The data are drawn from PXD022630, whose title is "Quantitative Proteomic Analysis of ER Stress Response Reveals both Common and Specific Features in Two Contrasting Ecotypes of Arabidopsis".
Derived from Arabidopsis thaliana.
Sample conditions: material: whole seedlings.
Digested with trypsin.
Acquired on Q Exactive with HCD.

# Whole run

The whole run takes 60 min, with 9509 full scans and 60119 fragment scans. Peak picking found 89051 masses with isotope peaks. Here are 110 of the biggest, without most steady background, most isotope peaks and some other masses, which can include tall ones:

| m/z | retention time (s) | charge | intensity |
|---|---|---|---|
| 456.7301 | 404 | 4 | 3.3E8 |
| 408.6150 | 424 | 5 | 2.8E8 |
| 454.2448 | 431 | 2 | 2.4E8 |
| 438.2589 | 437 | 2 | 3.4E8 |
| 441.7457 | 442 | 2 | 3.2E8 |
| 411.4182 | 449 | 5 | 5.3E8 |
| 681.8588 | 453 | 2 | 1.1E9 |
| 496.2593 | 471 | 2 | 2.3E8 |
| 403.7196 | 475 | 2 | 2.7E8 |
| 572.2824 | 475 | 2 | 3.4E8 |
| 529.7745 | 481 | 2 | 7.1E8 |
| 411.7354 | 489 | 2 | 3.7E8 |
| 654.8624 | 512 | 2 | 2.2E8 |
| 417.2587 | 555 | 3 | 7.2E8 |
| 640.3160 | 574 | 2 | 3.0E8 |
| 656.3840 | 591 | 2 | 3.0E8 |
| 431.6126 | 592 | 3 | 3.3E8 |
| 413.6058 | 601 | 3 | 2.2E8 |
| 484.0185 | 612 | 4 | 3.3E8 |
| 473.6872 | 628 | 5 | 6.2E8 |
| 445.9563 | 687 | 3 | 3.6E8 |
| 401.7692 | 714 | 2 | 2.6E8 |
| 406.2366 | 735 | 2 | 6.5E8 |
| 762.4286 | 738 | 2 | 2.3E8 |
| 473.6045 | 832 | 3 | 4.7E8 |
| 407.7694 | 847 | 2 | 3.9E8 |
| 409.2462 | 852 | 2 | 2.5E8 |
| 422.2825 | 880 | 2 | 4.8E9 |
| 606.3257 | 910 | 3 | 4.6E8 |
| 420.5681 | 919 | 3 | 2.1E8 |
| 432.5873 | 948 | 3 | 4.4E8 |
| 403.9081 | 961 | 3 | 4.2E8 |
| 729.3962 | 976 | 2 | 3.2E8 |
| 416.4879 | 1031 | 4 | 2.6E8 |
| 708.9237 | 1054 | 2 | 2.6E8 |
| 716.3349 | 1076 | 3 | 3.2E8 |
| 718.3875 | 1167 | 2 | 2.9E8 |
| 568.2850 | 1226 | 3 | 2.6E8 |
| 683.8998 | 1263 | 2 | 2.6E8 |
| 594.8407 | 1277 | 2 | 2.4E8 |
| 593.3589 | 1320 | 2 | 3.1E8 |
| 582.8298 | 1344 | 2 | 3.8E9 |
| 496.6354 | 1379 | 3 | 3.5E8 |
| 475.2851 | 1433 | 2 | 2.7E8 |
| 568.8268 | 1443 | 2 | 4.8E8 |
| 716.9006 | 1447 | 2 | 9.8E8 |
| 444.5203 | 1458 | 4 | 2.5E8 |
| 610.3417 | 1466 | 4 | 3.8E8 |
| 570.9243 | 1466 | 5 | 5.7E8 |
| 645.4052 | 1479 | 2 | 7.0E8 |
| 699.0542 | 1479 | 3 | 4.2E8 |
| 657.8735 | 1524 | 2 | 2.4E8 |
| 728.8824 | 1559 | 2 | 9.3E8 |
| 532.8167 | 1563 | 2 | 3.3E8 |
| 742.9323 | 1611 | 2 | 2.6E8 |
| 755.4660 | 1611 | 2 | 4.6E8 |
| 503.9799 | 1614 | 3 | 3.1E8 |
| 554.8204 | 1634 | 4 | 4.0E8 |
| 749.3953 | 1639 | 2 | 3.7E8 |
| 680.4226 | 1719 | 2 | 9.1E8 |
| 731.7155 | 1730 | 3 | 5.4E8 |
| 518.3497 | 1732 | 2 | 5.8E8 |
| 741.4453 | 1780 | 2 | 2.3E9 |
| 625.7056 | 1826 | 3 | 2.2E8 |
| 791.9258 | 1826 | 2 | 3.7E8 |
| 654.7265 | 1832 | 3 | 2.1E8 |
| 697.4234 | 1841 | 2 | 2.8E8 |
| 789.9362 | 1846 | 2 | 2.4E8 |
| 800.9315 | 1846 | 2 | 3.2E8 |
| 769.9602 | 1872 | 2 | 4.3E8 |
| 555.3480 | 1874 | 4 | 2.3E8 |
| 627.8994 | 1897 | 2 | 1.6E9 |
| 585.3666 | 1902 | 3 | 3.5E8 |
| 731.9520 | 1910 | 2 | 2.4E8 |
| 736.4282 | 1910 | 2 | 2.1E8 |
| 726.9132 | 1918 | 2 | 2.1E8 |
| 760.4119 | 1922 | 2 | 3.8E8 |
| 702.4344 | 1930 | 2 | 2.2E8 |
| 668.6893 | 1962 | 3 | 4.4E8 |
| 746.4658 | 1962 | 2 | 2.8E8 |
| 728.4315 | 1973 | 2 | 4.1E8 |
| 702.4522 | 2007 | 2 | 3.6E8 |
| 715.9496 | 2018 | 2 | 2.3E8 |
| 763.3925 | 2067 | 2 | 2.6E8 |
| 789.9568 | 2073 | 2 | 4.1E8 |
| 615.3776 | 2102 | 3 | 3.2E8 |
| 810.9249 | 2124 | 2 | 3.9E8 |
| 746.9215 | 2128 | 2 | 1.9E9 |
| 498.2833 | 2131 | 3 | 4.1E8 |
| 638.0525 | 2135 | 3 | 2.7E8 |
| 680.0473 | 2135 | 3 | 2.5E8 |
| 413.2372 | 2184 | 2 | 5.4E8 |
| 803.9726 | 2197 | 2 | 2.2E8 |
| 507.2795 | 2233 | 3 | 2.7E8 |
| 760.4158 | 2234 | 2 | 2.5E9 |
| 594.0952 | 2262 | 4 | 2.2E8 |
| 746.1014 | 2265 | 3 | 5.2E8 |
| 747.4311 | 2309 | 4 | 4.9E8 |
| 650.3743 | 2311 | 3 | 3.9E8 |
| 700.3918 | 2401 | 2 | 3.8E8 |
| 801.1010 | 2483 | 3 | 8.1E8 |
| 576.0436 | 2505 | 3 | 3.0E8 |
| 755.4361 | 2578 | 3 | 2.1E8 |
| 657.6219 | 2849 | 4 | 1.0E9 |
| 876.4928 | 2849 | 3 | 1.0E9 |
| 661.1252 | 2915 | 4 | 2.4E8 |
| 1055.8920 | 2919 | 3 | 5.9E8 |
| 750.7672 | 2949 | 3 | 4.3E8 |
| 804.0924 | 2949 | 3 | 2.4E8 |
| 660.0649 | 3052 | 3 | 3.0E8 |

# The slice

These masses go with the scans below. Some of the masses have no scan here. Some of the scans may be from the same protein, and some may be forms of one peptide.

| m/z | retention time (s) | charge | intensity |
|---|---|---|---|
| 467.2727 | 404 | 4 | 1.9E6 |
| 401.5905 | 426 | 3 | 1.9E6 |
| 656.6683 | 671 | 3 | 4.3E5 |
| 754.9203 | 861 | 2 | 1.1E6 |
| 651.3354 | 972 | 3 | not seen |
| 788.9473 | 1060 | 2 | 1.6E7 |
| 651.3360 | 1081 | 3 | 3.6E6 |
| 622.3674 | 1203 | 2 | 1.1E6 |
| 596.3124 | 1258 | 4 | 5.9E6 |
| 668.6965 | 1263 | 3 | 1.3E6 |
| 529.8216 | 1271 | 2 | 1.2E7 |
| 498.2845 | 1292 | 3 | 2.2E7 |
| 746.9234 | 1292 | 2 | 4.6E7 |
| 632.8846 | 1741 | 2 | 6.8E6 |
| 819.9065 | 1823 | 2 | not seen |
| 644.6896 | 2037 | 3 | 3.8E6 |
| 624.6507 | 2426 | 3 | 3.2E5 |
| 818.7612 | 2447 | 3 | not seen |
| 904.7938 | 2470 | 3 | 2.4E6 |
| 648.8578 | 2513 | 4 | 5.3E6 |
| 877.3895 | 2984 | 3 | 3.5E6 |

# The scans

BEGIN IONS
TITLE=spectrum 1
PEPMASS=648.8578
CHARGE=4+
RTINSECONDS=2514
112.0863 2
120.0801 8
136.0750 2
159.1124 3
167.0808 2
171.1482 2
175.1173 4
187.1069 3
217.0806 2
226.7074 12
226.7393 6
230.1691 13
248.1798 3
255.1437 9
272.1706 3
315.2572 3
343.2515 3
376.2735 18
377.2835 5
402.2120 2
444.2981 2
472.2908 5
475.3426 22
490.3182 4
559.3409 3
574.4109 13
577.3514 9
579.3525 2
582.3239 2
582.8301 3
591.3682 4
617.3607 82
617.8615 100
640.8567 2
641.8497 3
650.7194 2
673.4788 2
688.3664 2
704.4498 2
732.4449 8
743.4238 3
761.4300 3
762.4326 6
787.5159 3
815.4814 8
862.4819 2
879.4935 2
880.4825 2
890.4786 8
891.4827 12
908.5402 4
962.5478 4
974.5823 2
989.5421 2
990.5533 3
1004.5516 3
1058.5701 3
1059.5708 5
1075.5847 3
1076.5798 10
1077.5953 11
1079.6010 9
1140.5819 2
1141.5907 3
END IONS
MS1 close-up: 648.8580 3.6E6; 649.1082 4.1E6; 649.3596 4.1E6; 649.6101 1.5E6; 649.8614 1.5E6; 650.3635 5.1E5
Call: (+229.16)-FLSPSEVSVDTIDGENVVVK(+229.16)
Confidence: 0.99
Protein: Dihydrolipoyl dehydrogenase 2, mitochondrial (LPD2, Q9M5K2)
Peak identities:
y1	376.2735
y2	475.3426
y3	574.4109
y4	673.4788
y5	787.5159
b2	490.3182
b3	577.3514
b5	761.4300
b6	890.4786
b7	989.5421
b8	1076.5798
b3-H2O	559.3409
b5-H2O	743.4238
b8-H2O	1058.5701
a6	862.4819
immonium F	120.0801
cleaved tag	230.1691
y1 13C	377.2835
b8 13C	1077.5953

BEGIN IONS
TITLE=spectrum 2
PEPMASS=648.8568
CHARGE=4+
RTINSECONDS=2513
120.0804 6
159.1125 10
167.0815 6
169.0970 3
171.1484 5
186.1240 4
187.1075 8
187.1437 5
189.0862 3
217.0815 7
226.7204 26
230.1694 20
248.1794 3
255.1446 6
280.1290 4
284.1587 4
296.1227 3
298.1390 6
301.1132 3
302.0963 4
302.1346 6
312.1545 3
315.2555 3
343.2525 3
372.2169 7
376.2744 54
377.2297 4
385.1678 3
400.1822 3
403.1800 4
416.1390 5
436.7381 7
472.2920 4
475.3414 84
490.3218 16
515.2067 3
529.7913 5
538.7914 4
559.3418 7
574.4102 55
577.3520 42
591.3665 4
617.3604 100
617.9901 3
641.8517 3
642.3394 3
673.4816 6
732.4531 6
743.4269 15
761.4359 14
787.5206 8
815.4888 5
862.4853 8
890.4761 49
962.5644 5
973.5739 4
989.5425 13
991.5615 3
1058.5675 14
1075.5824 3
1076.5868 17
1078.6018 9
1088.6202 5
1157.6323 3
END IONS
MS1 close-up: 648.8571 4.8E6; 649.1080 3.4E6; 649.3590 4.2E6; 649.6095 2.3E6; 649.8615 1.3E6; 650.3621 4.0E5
The same precursor as scan 1 and at about the same time. Shared peaks include scan 1's b6, b7, b8, y1, y2, y3, y4 and y5.
Call: (+229.16)-FLSPSEVSVDTIDGENVVVK(+229.16)
Confidence: 0.99
Protein: Dihydrolipoyl dehydrogenase 2, mitochondrial (LPD2, Q9M5K2)
Peak identities:
y1	376.2744
y2	475.3414
y3	574.4102
y4	673.4816
y5	787.5206
y7	973.5739
y8	1088.6202
b2	490.3218
b3	577.3520
b5	761.4359
b6	890.4761
b7	989.5425
b8	1076.5868
b3-H2O	559.3418
b5-H2O	743.4269
b8-H2O	1058.5675
b9-H2O	1157.6323
a6	862.4853
int. VS-CO	159.1125
int. VS-H2O	169.0970
int. VS	187.1075
int. SE-CO	189.0862
int. SE	217.0815
int. GEN	301.1132
int. DGE	302.0963
int. SVD	302.1346
int. GENV	400.1822
int. SEVS	403.1800
int. DGEN	416.1390
immonium F	120.0804
cleaved tag	230.1694

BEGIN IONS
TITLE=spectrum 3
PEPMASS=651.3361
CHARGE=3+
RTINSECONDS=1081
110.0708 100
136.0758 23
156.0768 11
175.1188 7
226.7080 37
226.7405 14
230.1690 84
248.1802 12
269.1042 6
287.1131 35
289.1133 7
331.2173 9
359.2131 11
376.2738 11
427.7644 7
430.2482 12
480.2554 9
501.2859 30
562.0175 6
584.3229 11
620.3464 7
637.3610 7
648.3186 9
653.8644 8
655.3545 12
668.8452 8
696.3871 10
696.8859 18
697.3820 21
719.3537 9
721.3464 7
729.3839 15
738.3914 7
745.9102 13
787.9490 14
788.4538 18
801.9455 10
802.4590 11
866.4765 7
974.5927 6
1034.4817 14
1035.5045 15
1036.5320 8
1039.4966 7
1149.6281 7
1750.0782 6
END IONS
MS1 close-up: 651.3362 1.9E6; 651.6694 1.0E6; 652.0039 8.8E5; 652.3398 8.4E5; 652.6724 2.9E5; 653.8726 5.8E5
Call: (+229.16)-EAAM(+15.99)ATYDK(+229.16)PIHM
Confidence: 0.99
Protein: Dihydrolipoyl dehydrogenase 2, mitochondrial (LPD2, Q9M5K2)
Peak identities:
y2	287.1131
y5++	427.7644
b1	359.2131
b2	430.2482
b3	501.2859
b4	648.3186
b5	719.3537
y2-H2O	269.1042
b4-CH4SO	584.3229
b5-CH4SO	655.3545
b8-CH4SO	1034.4817
a1	331.2173
immonium H	110.0708
immonium Y	136.0758
cleaved tag	230.1690

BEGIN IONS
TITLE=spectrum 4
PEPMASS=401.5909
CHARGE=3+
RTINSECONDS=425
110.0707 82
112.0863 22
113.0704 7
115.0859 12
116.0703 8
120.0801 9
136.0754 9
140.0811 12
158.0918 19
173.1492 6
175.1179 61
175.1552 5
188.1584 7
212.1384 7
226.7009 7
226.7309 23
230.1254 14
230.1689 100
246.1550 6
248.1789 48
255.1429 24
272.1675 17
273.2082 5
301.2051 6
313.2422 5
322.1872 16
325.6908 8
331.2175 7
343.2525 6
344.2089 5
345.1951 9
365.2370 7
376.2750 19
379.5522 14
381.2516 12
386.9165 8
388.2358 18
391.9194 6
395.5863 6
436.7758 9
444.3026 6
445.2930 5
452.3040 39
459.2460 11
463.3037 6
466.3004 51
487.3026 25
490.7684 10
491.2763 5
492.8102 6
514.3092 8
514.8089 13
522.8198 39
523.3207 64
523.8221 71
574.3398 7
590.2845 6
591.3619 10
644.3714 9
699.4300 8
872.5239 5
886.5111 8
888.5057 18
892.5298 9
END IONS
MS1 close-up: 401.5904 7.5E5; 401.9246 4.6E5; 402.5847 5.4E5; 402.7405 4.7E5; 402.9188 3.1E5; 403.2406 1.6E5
Call: (+229.16)-TGVSK(+229.16)PR
Confidence: 0.90
Protein: Nudix hydrolase 3 (NUDT3, Q8L831)
Peak identities:
y1	175.1179
y2	272.1675
y6	872.5239
y6++	436.7758
b1	331.2175
b2	388.2358
b3	487.3026
b4	574.3398
b5++	466.3004
b6++	514.8089
y1-NH3	158.0918
y2-NH3	255.1429
y4-NH3	699.4300
prec-H2O+++	395.5863
immonium R-NH3	112.0863
cleaved tag	230.1689

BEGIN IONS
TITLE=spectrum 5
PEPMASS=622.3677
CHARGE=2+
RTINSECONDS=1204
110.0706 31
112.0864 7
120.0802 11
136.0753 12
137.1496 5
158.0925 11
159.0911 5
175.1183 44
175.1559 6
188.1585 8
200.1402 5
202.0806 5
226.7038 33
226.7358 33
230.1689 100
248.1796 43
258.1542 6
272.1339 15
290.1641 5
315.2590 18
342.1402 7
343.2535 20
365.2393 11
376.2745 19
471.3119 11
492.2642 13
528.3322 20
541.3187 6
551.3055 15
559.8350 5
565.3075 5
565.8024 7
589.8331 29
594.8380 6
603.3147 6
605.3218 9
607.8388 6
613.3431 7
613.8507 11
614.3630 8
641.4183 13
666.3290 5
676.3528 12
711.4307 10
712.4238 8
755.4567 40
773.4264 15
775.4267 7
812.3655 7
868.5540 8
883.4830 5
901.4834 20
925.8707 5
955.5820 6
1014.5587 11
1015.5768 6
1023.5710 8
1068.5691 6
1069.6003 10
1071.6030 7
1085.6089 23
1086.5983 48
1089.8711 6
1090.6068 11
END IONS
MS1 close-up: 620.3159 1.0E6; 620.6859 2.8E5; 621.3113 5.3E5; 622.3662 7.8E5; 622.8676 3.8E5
Call: (+229.16)-LQGLNISNR
Confidence: 0.99
Protein: non-specific serine/threonine protein kinase (AT9943_LOCUS18925, A0A7G2F6V9)
Peak identities:
y1	175.1183
y5	603.3147
y7	773.4264
y8	901.4834
b1	343.2535
b2	471.3119
b3	528.3322
b4	641.4183
b5	755.4567
b6	868.5540
b7	955.5820
y1-NH3	158.0925
y2-NH3	272.1339
y8-H2O	883.4830
a1	315.2590
prec-NH3++	613.8507
immonium R-NH3	112.0864
cleaved tag	230.1689
prec-NH3++ 13C	614.3630

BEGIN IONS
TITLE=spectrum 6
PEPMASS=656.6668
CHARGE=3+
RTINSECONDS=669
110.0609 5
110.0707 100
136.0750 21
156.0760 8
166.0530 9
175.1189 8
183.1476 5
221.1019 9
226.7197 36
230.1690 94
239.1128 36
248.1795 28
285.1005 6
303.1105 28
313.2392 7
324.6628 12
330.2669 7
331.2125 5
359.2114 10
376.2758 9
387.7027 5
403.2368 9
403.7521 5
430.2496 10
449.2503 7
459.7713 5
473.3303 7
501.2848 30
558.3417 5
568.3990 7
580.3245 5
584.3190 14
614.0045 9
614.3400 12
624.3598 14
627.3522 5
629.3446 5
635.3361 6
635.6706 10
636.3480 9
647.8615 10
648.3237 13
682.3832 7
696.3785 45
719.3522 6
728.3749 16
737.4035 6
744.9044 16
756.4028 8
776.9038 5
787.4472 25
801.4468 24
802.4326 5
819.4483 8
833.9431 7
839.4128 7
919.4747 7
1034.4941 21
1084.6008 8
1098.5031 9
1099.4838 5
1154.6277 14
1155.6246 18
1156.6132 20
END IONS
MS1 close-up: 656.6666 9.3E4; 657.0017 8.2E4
Against scan 3, this peptide measures about 15.99 Da heavier. Recurring here: that scan's b1, b2, b3, b4 and b5. Moved by the same mass: scan 3's y2 to 303.1105.
Call: (+229.16)-EAAM(+15.99)ATYDK(+229.16)PIHM(+15.99)
Confidence: 0.99
Protein: Dihydrolipoyl dehydrogenase 2, mitochondrial (LPD2, Q9M5K2)
Peak identities:
y1	166.0530
y2	303.1105
b1	359.2114
b2	430.2496
b3	501.2848
b4	648.3237
b5	719.3522
b8	1098.5031
b9++	728.3749
b10++	776.9038
y2-CH4SO	239.1128
y2-H2O	285.1005
y4-CH4SO	449.2503
y7-CH4SO	1084.6008
b4-CH4SO	584.3190
b6-CH4SO	756.4028
b7-CH4SO	919.4747
b8-CH4SO	1034.4941
a1	331.2125
prec-CH4SO+++	635.3361
int. K(+229.16)PI	568.3990
int. YDK(+229.16)	636.3480
int. TYDK(+229.16)	737.4035
immonium H	110.0707
immonium Y	136.0750
cleaved tag	230.1690
prec-CH4SO+++ 13C	635.6706

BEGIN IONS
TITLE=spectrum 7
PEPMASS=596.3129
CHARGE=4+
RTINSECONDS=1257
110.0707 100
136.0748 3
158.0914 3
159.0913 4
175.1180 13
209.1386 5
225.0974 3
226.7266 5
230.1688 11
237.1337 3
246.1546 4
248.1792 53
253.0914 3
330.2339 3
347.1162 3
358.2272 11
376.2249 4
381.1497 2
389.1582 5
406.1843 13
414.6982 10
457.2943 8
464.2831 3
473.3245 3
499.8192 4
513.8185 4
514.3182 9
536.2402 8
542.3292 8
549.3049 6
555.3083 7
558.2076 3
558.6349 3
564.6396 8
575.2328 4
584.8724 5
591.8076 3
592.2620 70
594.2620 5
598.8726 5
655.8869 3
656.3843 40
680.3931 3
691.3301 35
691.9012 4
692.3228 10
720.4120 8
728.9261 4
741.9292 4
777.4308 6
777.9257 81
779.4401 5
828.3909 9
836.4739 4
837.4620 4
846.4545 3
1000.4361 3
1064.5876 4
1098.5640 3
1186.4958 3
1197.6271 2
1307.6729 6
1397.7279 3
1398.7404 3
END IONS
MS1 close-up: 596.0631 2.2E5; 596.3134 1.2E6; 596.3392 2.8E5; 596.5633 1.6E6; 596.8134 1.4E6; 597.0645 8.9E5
Call: none found

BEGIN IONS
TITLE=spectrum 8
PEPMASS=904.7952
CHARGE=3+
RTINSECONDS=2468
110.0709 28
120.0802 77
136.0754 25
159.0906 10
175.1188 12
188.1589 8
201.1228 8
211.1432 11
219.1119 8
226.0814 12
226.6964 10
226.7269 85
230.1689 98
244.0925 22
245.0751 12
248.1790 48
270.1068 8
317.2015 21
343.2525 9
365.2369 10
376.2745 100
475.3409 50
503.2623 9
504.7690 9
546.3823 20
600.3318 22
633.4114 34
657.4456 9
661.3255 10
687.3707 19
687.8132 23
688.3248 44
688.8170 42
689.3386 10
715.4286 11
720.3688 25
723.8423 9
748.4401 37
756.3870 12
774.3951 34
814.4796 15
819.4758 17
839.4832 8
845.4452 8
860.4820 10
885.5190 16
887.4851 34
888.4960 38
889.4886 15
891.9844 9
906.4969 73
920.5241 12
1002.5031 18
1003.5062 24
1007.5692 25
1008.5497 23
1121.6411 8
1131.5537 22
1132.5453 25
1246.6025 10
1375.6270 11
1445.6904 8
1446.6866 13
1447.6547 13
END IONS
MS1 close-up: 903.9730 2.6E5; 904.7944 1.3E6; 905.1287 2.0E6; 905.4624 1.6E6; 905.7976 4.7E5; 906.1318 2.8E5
Call: (+229.16)-SPWSSLDENEAFLSTADSAVK(+229.16)
Confidence: 0.99
Protein: Nudix hydrolase 3 (NUDT3, Q8L831)
Peak identities:
y1	376.2745
y2	475.3409
y3	546.3823
y4	633.4114
y5	748.4401
y6	819.4758
y7	920.5241
y8	1007.5692
b1	317.2015
b3	600.3318
b4	687.3707
b5	774.3951
b6	887.4851
b7	1002.5031
b8	1131.5537
b11	1445.6904
b5-H2O	756.3870
immonium F	120.0802
immonium W	159.0906
cleaved tag	230.1689
b6 13C	888.4960
b6 13C2	889.4886
b8 13C	1132.5453
b11 13C	1446.6866

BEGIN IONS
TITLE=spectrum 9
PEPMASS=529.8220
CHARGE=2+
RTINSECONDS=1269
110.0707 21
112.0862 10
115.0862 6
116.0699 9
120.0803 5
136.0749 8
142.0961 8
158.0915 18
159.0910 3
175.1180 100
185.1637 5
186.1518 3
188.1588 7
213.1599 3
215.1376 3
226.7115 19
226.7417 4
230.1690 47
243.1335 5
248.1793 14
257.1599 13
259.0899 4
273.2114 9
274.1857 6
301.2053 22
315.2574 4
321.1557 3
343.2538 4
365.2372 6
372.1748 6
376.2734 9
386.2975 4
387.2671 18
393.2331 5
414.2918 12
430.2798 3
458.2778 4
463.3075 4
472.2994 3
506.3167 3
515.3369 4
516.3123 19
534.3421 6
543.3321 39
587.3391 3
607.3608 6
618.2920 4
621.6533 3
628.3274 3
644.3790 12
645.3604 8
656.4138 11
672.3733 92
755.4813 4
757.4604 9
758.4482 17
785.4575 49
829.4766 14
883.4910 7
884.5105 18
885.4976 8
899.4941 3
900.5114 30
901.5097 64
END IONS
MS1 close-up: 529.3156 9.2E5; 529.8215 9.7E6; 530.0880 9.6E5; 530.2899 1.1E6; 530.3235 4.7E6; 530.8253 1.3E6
Call: (+229.16)-AIEELVR
Confidence: 0.50
Alternative assignments: (+229.16)-ALEEIVR, 0.50
Protein: Zinc protease PQQL-like (At5g56730, Q9FJT9) (or a close relative)
Peak identities (first sequence):
y1	175.1180
y2	274.1857
y3	387.2671
y4	516.3123
y5	645.3604
b1	301.2053
b2	414.2918
b3	543.3321
b4	672.3733
b5	785.4575
y1-NH3	158.0915
y2-NH3	257.1599
y5-NH3	628.3274
a1	273.2114
a2	386.2975
a3	515.3369
a4	644.3790
a5	757.4604
int. LV-CO	185.1637
int. LV	213.1599
int. IE-CO	215.1376
int. IE	243.1335
int. EE	259.0899
int. IEE	372.1748
immonium R-NH3	112.0862
cleaved tag	230.1690

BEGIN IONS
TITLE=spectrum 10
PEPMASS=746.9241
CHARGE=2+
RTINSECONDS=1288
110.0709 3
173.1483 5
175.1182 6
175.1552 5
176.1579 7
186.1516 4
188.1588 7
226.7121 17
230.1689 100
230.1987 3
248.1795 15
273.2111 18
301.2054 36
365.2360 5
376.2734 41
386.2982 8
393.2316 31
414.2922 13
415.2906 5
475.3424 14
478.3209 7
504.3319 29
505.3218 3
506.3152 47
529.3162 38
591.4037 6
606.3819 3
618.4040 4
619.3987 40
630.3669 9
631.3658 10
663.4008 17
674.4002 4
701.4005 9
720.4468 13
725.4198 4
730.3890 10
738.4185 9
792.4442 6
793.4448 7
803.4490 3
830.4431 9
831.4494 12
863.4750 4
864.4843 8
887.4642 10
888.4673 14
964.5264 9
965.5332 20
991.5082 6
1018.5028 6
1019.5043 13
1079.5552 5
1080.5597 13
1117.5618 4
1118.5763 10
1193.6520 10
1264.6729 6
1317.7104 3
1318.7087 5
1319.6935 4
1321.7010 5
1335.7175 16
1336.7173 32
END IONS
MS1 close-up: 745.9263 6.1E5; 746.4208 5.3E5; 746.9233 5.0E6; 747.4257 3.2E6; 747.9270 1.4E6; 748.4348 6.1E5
Call: (+229.16)-AIDTAEGMVK(+229.16)
Confidence: 0.99
Protein: Dihydrolipoyl dehydrogenase 2, mitochondrial (LPD2, Q9M5K2)
Peak identities:
y1	376.2734
y2	475.3424
y3	606.3819
y4	663.4008
y5	792.4442
y6	863.4750
y7	964.5264
y8	1079.5552
b1	301.2054
b2	414.2922
b3	529.3162
b4	630.3669
b5	701.4005
b6	830.4431
b7	887.4642
b8	1018.5028
b9	1117.5618
a1	273.2111
a2	386.2982
cleaved tag	230.1689
b2 13C	415.2906

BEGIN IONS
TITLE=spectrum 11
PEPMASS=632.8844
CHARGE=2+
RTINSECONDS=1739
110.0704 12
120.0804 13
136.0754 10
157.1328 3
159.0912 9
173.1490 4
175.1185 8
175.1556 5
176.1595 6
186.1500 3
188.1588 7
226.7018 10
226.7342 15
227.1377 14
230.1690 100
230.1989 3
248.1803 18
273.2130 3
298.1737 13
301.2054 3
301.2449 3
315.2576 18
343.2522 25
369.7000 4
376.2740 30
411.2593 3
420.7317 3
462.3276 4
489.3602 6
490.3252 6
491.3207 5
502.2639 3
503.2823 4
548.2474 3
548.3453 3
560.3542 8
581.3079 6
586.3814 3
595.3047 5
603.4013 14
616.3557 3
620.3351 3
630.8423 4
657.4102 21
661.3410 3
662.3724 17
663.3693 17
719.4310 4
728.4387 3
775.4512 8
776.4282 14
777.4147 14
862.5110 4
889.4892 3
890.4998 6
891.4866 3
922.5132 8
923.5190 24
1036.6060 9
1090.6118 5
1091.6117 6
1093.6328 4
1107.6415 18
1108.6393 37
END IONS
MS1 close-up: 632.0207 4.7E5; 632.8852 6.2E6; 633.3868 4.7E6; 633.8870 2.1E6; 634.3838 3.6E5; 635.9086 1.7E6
Call: (+229.16)-LFGDNLK(+229.16)
Confidence: 0.99
Protein: Nudix hydrolase 3 (NUDT3, Q8L831)
Peak identities:
y1	376.2740
y2	489.3602
y3	603.4013
y5	775.4512
y6	922.5132
b1	343.2522
b2	490.3252
b4	662.3724
b5	776.4282
b6	889.4892
y3-NH3	586.3814
a1	315.2576
a2	462.3276
immonium F	120.0804
cleaved tag	230.1690

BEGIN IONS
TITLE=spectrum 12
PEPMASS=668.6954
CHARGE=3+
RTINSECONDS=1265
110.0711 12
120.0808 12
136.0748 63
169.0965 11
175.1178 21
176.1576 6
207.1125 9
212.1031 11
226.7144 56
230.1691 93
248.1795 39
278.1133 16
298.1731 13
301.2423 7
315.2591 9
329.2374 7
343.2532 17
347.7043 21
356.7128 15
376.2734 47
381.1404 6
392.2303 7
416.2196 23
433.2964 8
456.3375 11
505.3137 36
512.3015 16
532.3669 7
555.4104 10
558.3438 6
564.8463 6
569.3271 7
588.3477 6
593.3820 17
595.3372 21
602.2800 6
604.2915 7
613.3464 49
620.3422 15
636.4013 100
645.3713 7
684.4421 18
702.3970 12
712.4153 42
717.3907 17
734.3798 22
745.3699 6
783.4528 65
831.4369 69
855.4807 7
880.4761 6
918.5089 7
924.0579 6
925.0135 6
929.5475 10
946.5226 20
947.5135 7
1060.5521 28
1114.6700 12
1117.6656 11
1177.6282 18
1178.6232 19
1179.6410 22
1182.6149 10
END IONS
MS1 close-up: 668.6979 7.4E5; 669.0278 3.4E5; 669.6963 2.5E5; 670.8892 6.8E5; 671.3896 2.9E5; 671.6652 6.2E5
Call: (+229.16)-GPQTVAYNLPNDEK(+229.16)
Confidence: 0.99
Protein: Nudix hydrolase 3 (NUDT3, Q8L831)
Peak identities:
y1	376.2734
y2	505.3137
y3	620.3422
y4	734.3798
y5	831.4369
y5++	416.2196
b3	512.3015
b4	613.3464
b5	712.4153
b6	783.4528
b7	946.5226
b8	1060.5521
b4-H2O	595.3372
a7	918.5089
immonium Y	136.0748
cleaved tag	230.1691
b7 13C	947.5135

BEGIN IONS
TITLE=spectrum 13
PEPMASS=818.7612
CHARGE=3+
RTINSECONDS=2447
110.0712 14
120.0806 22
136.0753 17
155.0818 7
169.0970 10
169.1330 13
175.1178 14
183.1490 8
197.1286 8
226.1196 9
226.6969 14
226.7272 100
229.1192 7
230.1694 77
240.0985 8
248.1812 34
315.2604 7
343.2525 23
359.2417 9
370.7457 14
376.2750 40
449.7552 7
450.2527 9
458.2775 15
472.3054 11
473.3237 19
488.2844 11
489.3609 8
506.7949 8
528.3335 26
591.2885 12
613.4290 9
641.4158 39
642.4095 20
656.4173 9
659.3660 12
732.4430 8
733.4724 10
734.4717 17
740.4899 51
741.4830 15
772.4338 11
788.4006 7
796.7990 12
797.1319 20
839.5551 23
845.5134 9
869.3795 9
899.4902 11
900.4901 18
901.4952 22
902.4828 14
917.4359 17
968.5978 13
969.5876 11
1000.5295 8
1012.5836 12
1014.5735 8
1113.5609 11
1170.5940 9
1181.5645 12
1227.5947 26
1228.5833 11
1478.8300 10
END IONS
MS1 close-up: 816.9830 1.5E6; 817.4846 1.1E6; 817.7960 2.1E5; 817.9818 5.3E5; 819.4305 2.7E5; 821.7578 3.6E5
Call: (+229.16)-IANIVVEQMGGPVENADEALR
Confidence: 0.99
Protein: non-specific serine/threonine protein kinase (AT9943_LOCUS18925, A0A7G2F6V9)
Peak identities:
y1	175.1178
y3	359.2417
y4	488.2844
y7	788.4006
y8	917.4359
y10	1113.5609
y11	1170.5940
y12	1227.5947
b1	343.2525
b3	528.3335
b4	641.4158
b5	740.4899
b6	839.5551
b7	968.5978
a1	315.2604
a4	613.4290
cleaved tag	230.1694
b4 13C	642.4095
b5 13C	741.4830
b7 13C	969.5876
y12 13C	1228.5833

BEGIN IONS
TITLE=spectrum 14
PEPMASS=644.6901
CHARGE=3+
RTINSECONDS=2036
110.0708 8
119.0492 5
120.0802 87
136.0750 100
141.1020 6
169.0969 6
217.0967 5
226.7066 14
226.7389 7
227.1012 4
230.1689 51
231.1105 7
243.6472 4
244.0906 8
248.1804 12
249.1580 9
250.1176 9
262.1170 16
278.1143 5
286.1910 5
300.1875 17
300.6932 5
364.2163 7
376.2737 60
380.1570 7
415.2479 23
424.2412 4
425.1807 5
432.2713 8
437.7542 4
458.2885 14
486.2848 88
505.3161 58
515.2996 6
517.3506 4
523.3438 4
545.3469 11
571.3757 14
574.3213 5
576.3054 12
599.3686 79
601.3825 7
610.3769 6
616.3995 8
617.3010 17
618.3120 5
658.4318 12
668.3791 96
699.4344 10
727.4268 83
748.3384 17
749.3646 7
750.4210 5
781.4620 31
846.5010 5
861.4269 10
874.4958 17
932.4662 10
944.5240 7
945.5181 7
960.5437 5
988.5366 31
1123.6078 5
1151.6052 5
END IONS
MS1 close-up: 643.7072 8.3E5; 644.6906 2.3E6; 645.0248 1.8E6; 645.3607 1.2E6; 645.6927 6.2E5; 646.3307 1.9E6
Call: (+229.16)-GQALQFNYLYEK(+229.16)
Confidence: 0.99
Protein: Nudix hydrolase 3 (NUDT3, Q8L831)
Peak identities:
y1	376.2737
y2	505.3161
y3	668.3791
y4	781.4620
y5	944.5240
b2	415.2479
b3	486.2848
b4	599.3686
b5	727.4268
b6	874.4958
b7	988.5366
b8	1151.6052
a3	458.2885
a4	571.3757
a5	699.4344
a6	846.5010
a7	960.5437
a8	1123.6078
int. NY-CO	250.1176
int. FN	262.1170
int. NY	278.1143
int. FNY	425.1807
immonium F	120.0802
immonium Y	136.0750
cleaved tag	230.1689
y5 13C	945.5181

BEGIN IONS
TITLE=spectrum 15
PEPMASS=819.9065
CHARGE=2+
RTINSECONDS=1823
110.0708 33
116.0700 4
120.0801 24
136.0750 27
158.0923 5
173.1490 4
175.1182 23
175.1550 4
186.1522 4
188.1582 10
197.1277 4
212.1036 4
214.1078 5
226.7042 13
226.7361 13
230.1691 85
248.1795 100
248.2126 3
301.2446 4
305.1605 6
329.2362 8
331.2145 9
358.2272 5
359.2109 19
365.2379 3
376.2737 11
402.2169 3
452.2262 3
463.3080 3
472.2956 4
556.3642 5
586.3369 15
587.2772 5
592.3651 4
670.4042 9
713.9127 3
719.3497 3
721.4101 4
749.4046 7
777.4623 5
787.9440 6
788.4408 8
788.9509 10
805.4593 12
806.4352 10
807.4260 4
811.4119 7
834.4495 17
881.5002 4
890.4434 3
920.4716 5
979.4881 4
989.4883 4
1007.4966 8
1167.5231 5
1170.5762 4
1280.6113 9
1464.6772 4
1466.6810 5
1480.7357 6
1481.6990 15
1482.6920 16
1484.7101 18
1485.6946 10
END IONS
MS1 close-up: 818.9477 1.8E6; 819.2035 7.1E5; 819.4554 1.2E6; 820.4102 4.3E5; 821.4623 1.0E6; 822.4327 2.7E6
Call: (+229.16)-ELNYGNSYFFR
Confidence: 0.99
Protein: Zinc protease PQQL-like (At5g56730, Q9FJT9)
Peak identities:
y1	175.1182
y5	719.3497
y9	1167.5231
y10	1280.6113
b1	359.2109
b2	472.2956
b3	586.3369
b4	749.4046
b5	806.4352
b6	920.4716
b7	1007.4966
b8	1170.5762
b10	1464.6772
y1-NH3	158.0923
y2-NH3	305.1605
y3-NH3	452.2262
b7-H2O	989.4883
a1	331.2145
a4	721.4101
prec-NH3++	811.4119
immonium F	120.0801
immonium Y	136.0750
cleaved tag	230.1691
b5 13C	807.4260

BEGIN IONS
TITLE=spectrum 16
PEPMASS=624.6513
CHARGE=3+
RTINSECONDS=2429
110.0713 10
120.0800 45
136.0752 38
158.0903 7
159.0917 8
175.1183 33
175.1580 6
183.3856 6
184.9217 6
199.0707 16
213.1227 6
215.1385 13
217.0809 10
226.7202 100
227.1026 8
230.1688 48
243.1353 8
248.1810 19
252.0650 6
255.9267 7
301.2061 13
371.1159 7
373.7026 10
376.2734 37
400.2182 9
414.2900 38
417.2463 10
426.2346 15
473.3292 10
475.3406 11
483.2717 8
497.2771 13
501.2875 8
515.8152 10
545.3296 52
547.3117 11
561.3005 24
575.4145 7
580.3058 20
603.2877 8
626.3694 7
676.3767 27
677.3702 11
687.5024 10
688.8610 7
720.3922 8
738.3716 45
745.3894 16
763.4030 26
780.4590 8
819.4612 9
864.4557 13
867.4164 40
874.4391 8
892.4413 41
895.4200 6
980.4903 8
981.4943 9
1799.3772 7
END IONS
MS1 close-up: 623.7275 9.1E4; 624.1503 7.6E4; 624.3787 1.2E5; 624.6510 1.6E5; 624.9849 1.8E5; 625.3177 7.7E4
Call: (+229.16)-ALMMSEIESAYLER
Confidence: 0.99
Protein: Zinc protease PQQL-like (At5g56730, Q9FJT9)
Peak identities:
y1	175.1183
y3	417.2463
y4	580.3058
y6	738.3716
y7	867.4164
y8	980.4903
b1	301.2061
b2	414.2900
b3	545.3296
b4	676.3767
b5	763.4030
b6	892.4413
y1-NH3	158.0903
y3-NH3	400.2182
b5-H2O	745.3894
b6-H2O	874.4391
a6	864.4557
int. SE-H2O	199.0707
int. EI-CO	215.1385
int. SE	217.0809
int. EI	243.1353
immonium Y	136.0752
cleaved tag	230.1688
b4 13C	677.3702
y8 13C	981.4943

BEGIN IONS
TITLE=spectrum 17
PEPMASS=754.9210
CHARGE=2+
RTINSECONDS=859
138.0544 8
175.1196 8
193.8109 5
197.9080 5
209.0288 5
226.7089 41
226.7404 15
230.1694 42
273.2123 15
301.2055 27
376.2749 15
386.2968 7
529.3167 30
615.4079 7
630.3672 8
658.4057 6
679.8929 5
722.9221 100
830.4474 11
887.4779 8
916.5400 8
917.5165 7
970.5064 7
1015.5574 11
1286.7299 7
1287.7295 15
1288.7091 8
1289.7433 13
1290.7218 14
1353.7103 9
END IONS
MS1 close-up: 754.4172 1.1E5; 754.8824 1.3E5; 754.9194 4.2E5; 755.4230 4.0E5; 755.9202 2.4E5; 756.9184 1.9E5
Relative to scan 10, this peptide measures about 15.99 Da heavier. Recurring here: that scan's b1, b3, b4, b6, b7 and y1.
Call: (+229.16)-AIDTAEGM(+15.99)VK(+229.16)
Confidence: 0.99
Protein: Dihydrolipoyl dehydrogenase 2, mitochondrial (LPD2, Q9M5K2)
Peak identities:
y1	376.2749
b1	301.2055
b3	529.3167
b4	630.3672
b6	830.4474
b7	887.4779
y4-CH4SO	615.4079
y7-CH4SO	916.5400
b8-CH4SO	970.5064
a1	273.2123
a2	386.2968
prec-CH4SO++	722.9221
cleaved tag	230.1694

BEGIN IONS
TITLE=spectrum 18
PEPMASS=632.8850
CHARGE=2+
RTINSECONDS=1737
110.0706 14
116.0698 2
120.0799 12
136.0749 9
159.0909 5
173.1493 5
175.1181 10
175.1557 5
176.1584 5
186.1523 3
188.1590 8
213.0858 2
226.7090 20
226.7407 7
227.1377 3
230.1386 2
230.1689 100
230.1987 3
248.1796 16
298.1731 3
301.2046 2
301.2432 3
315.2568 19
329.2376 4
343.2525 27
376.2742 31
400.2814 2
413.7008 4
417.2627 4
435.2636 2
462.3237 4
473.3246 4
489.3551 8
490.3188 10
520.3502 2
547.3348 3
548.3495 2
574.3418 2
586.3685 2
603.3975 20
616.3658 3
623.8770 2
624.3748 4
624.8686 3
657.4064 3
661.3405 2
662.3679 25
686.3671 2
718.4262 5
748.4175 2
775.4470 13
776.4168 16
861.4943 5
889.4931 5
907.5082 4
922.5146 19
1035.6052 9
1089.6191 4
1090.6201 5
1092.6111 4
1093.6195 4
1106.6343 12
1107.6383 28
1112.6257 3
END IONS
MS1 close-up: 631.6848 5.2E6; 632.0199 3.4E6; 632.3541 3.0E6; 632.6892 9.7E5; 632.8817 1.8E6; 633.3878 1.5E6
Same precursor as scan 11 and at about the same time. The peaks in common include scan 11's b4, b5, b6, y1, y2, y3, y5 and y6.
Call: (+229.16)-LFGDNLK(+229.16)
Confidence: 0.99
Protein: Nudix hydrolase 3 (NUDT3, Q8L831)
Peak identities:
y1	376.2742
y2	489.3551
y3	603.3975
y4	718.4262
y5	775.4470
y6	922.5146
b1	343.2525
b2	490.3188
b4	662.3679
b5	776.4168
b6	889.4931
y3-NH3	586.3685
a1	315.2568
a2	462.3237
a5	748.4175
a6	861.4943
prec-H2O++	623.8770
prec-NH3++	624.3748
immonium F	120.0799
cleaved tag	230.1689
prec-NH3++ 13C	624.8686

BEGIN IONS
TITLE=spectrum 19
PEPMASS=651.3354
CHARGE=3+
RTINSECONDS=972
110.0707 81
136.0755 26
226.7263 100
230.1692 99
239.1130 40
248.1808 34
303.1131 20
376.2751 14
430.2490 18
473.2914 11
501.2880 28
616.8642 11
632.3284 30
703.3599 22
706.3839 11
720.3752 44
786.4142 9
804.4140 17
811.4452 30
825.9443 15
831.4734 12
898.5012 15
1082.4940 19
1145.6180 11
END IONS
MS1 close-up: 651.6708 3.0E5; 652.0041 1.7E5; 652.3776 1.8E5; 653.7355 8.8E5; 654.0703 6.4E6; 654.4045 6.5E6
Compared with scan 6, the neutral mass is about 15.99 Da lighter. Recurring here: scan 6's b2, b3 and y2. Shifted by that mass, divided by the ion's charge: scan 6's b4 to 632.3284, b5 to 703.3599, b8 to 1082.4940, b9++ to 720.3752.
Call: (+229.16)-EAAMATYDK(+229.16)PIHM(+15.99)
Confidence: 0.99
Protein: Dihydrolipoyl dehydrogenase 2, mitochondrial (LPD2, Q9M5K2)
Peak identities:
y2	303.1131
b2	430.2490
b3	501.2880
b4	632.3284
b5	703.3599
b6	804.4140
b8	1082.4940
b9++	720.3752
y2-CH4SO	239.1130
b6-H2O	786.4142
a3	473.2914
immonium H	110.0707
immonium Y	136.0755
cleaved tag	230.1692

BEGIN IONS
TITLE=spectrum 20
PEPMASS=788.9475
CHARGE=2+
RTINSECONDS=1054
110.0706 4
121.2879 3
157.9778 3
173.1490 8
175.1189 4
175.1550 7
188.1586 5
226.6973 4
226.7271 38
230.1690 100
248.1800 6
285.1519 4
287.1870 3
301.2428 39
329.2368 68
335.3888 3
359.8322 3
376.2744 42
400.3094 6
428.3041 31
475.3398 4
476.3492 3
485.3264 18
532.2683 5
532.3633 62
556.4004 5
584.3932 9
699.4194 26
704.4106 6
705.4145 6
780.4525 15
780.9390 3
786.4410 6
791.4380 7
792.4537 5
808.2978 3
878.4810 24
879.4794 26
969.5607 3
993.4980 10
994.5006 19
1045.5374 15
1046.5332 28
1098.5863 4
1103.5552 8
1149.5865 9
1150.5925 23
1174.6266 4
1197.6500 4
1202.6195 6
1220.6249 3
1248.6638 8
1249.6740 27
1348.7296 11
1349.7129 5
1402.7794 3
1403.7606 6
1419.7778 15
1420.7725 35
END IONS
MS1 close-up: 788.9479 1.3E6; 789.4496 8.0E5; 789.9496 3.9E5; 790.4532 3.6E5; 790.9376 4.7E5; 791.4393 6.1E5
Call: (+229.16)-VVGVDSSGDGVK(+229.16)
Confidence: 0.99
Protein: Dihydrolipoyl dehydrogenase 2, mitochondrial (LPD2, Q9M5K2)
Peak identities:
y1	376.2744
y2	475.3398
y3	532.3633
y5	704.4106
y6	791.4380
y7	878.4810
y8	993.4980
y10	1149.5865
y11	1248.6638
b1	329.2368
b2	428.3041
b3	485.3264
b4	584.3932
b5	699.4194
b9	1045.5374
a1	301.2428
a2	400.3094
a4	556.4004
cleaved tag	230.1690
y6 13C	792.4537
y7 13C	879.4794

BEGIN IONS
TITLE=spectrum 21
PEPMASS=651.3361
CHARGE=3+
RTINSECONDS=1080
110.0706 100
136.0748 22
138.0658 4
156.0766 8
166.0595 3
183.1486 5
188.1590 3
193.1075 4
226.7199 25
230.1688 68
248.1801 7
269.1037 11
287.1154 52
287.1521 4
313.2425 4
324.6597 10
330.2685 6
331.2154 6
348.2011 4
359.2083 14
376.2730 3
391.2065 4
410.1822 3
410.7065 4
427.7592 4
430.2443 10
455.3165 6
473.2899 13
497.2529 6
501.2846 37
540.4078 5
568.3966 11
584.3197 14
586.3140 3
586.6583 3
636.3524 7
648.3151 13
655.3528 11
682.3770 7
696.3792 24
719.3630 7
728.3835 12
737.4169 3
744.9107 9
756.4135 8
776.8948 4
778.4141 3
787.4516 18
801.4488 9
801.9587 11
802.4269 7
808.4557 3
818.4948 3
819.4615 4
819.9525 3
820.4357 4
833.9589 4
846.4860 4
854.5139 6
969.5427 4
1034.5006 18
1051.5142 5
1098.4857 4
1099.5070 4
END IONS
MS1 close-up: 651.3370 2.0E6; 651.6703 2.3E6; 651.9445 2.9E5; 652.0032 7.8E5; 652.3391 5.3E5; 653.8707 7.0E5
The same precursor as scan 3 and at about the same time. Recurring here: that scan's b1, b2, b3, b4, b5, y2 and y5++.
Call: (+229.16)-EAAM(+15.99)ATYDK(+229.16)PIHM
Confidence: 0.99
Protein: Dihydrolipoyl dehydrogenase 2, mitochondrial (LPD2, Q9M5K2)
Peak identities:
y2	287.1154
y4	497.2529
y5	854.5139
y5++	427.7592
y6	969.5427
b1	359.2083
b2	430.2443
b3	501.2846
b4	648.3151
b5	719.3630
b6	820.4357
b8	1098.4857
b9++	728.3835
b10++	776.8948
y2-H2O	269.1037
b4-CH4SO	584.3197
b5-CH4SO	655.3528
b6-CH4SO	756.4135
b6-H2O	802.4269
b8-CH4SO	1034.5006
a1	331.2154
a3	473.2899
int. PIH	348.2011
int. K(+229.16)P	455.3165
int. K(+229.16)PI	568.3966
int. YDK(+229.16)	636.3524
immonium H	110.0706
immonium Y	136.0748
cleaved tag	230.1688
b8 13C	1099.5070

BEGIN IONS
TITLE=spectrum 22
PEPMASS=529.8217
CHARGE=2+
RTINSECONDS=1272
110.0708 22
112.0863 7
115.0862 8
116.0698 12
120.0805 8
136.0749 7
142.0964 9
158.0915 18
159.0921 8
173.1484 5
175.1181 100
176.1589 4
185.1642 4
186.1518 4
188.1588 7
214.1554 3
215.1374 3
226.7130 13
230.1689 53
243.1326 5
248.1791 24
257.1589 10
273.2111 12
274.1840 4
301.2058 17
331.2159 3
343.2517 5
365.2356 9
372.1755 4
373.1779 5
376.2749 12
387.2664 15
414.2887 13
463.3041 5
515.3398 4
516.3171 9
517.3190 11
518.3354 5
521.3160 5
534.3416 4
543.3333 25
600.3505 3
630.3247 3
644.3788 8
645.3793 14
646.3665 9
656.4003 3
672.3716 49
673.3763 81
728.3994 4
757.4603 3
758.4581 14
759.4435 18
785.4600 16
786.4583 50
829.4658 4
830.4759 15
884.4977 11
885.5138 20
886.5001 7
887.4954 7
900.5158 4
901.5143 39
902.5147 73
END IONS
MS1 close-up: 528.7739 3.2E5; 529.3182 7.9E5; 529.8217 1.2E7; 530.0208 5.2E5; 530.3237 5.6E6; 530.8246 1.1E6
Call: (+229.16)-AIEELVR
Confidence: 0.50
Alternative assignments: (+229.16)-ALEEIVR, 0.50
Protein: Zinc protease PQQL-like (At5g56730, Q9FJT9) (or a close relative)
Peak identities (first sequence):
y1	175.1181
y2	274.1840
y3	387.2664
y4	516.3171
y6	758.4581
b1	301.2058
b2	414.2887
b3	543.3333
b4	672.3716
b5	785.4600
b6	884.4977
y1-NH3	158.0915
y2-NH3	257.1589
a1	273.2111
a3	515.3398
a4	644.3788
a5	757.4603
prec-NH3++	521.3160
int. IEE	372.1755
immonium R-NH3	112.0863
cleaved tag	230.1689

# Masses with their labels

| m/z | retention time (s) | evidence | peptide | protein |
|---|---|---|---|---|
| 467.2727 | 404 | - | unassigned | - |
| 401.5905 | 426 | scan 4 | (+229.16)-TGVSK(+229.16)PR | NUDT3 |
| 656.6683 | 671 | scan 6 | (+229.16)-EAAM(+15.99)ATYDK(+229.16)PIHM(+15.99) | LPD2 |
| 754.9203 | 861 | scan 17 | (+229.16)-AIDTAEGM(+15.99)VK(+229.16) | LPD2 |
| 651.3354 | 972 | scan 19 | (+229.16)-EAAMATYDK(+229.16)PIHM(+15.99) | LPD2 |
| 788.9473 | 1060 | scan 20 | (+229.16)-VVGVDSSGDGVK(+229.16) | LPD2 |
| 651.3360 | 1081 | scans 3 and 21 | (+229.16)-EAAM(+15.99)ATYDK(+229.16)PIHM | LPD2 |
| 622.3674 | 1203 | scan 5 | (+229.16)-LQGLNISNR | non-specific serine/threonine protein kinase (A0A7G2F6V9) |
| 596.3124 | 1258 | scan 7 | unassigned | - |
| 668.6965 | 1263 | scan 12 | (+229.16)-GPQTVAYNLPNDEK(+229.16) | NUDT3 |
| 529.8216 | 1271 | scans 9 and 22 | (+229.16)-AIEELVR (I or L uncertain) | At5g56730 (or a close relative) |
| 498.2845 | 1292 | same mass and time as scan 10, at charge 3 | (+229.16)-AIDTAEGMVK(+229.16) | LPD2 |
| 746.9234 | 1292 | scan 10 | (+229.16)-AIDTAEGMVK(+229.16) | LPD2 |
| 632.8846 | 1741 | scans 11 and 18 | (+229.16)-LFGDNLK(+229.16) | NUDT3 |
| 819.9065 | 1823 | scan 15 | (+229.16)-ELNYGNSYFFR | At5g56730 |
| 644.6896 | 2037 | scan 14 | (+229.16)-GQALQFNYLYEK(+229.16) | NUDT3 |
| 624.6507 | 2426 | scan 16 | (+229.16)-ALMMSEIESAYLER | At5g56730 |
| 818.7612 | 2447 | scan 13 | (+229.16)-IANIVVEQMGGPVENADEALR | non-specific serine/threonine protein kinase (A0A7G2F6V9) |
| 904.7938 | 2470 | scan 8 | (+229.16)-SPWSSLDENEAFLSTADSAVK(+229.16) | NUDT3 |
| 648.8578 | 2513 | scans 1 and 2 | (+229.16)-FLSPSEVSVDTIDGENVVVK(+229.16) | LPD2 |
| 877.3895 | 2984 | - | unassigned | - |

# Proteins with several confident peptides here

- Scans 1, 2, 3, 6, 10, 17, 19, 20 and 21: 4 peptides of Dihydrolipoyl dehydrogenase 2, mitochondrial (LPD2, Q9M5K2). These scans cover residues 157-176, 278-289, 430-439 and 495-507 of its 507 residues.
- Scans 4, 8, 11, 12, 14 and 18: 5 peptides of Nudix hydrolase 3 (NUDT3, Q8L831). These scans cover residues 16-22, 275-295, 486-492, 528-541 and 678-689 of its 772 residues.
- Scans 5 and 13: 2 peptides of non-specific serine/threonine protein kinase (AT9943_LOCUS18925, A0A7G2F6V9). These scans cover residues 516-536 and 1141-1149 of its 1193 residues.
- Scans 9, 15, 16 and 22: 3 peptides of Zinc protease PQQL-like (At5g56730, Q9FJT9). These scans cover residues 364-377, 620-630 and 809-815 of its 956 residues. 1 of the peptides could also come from a close relative.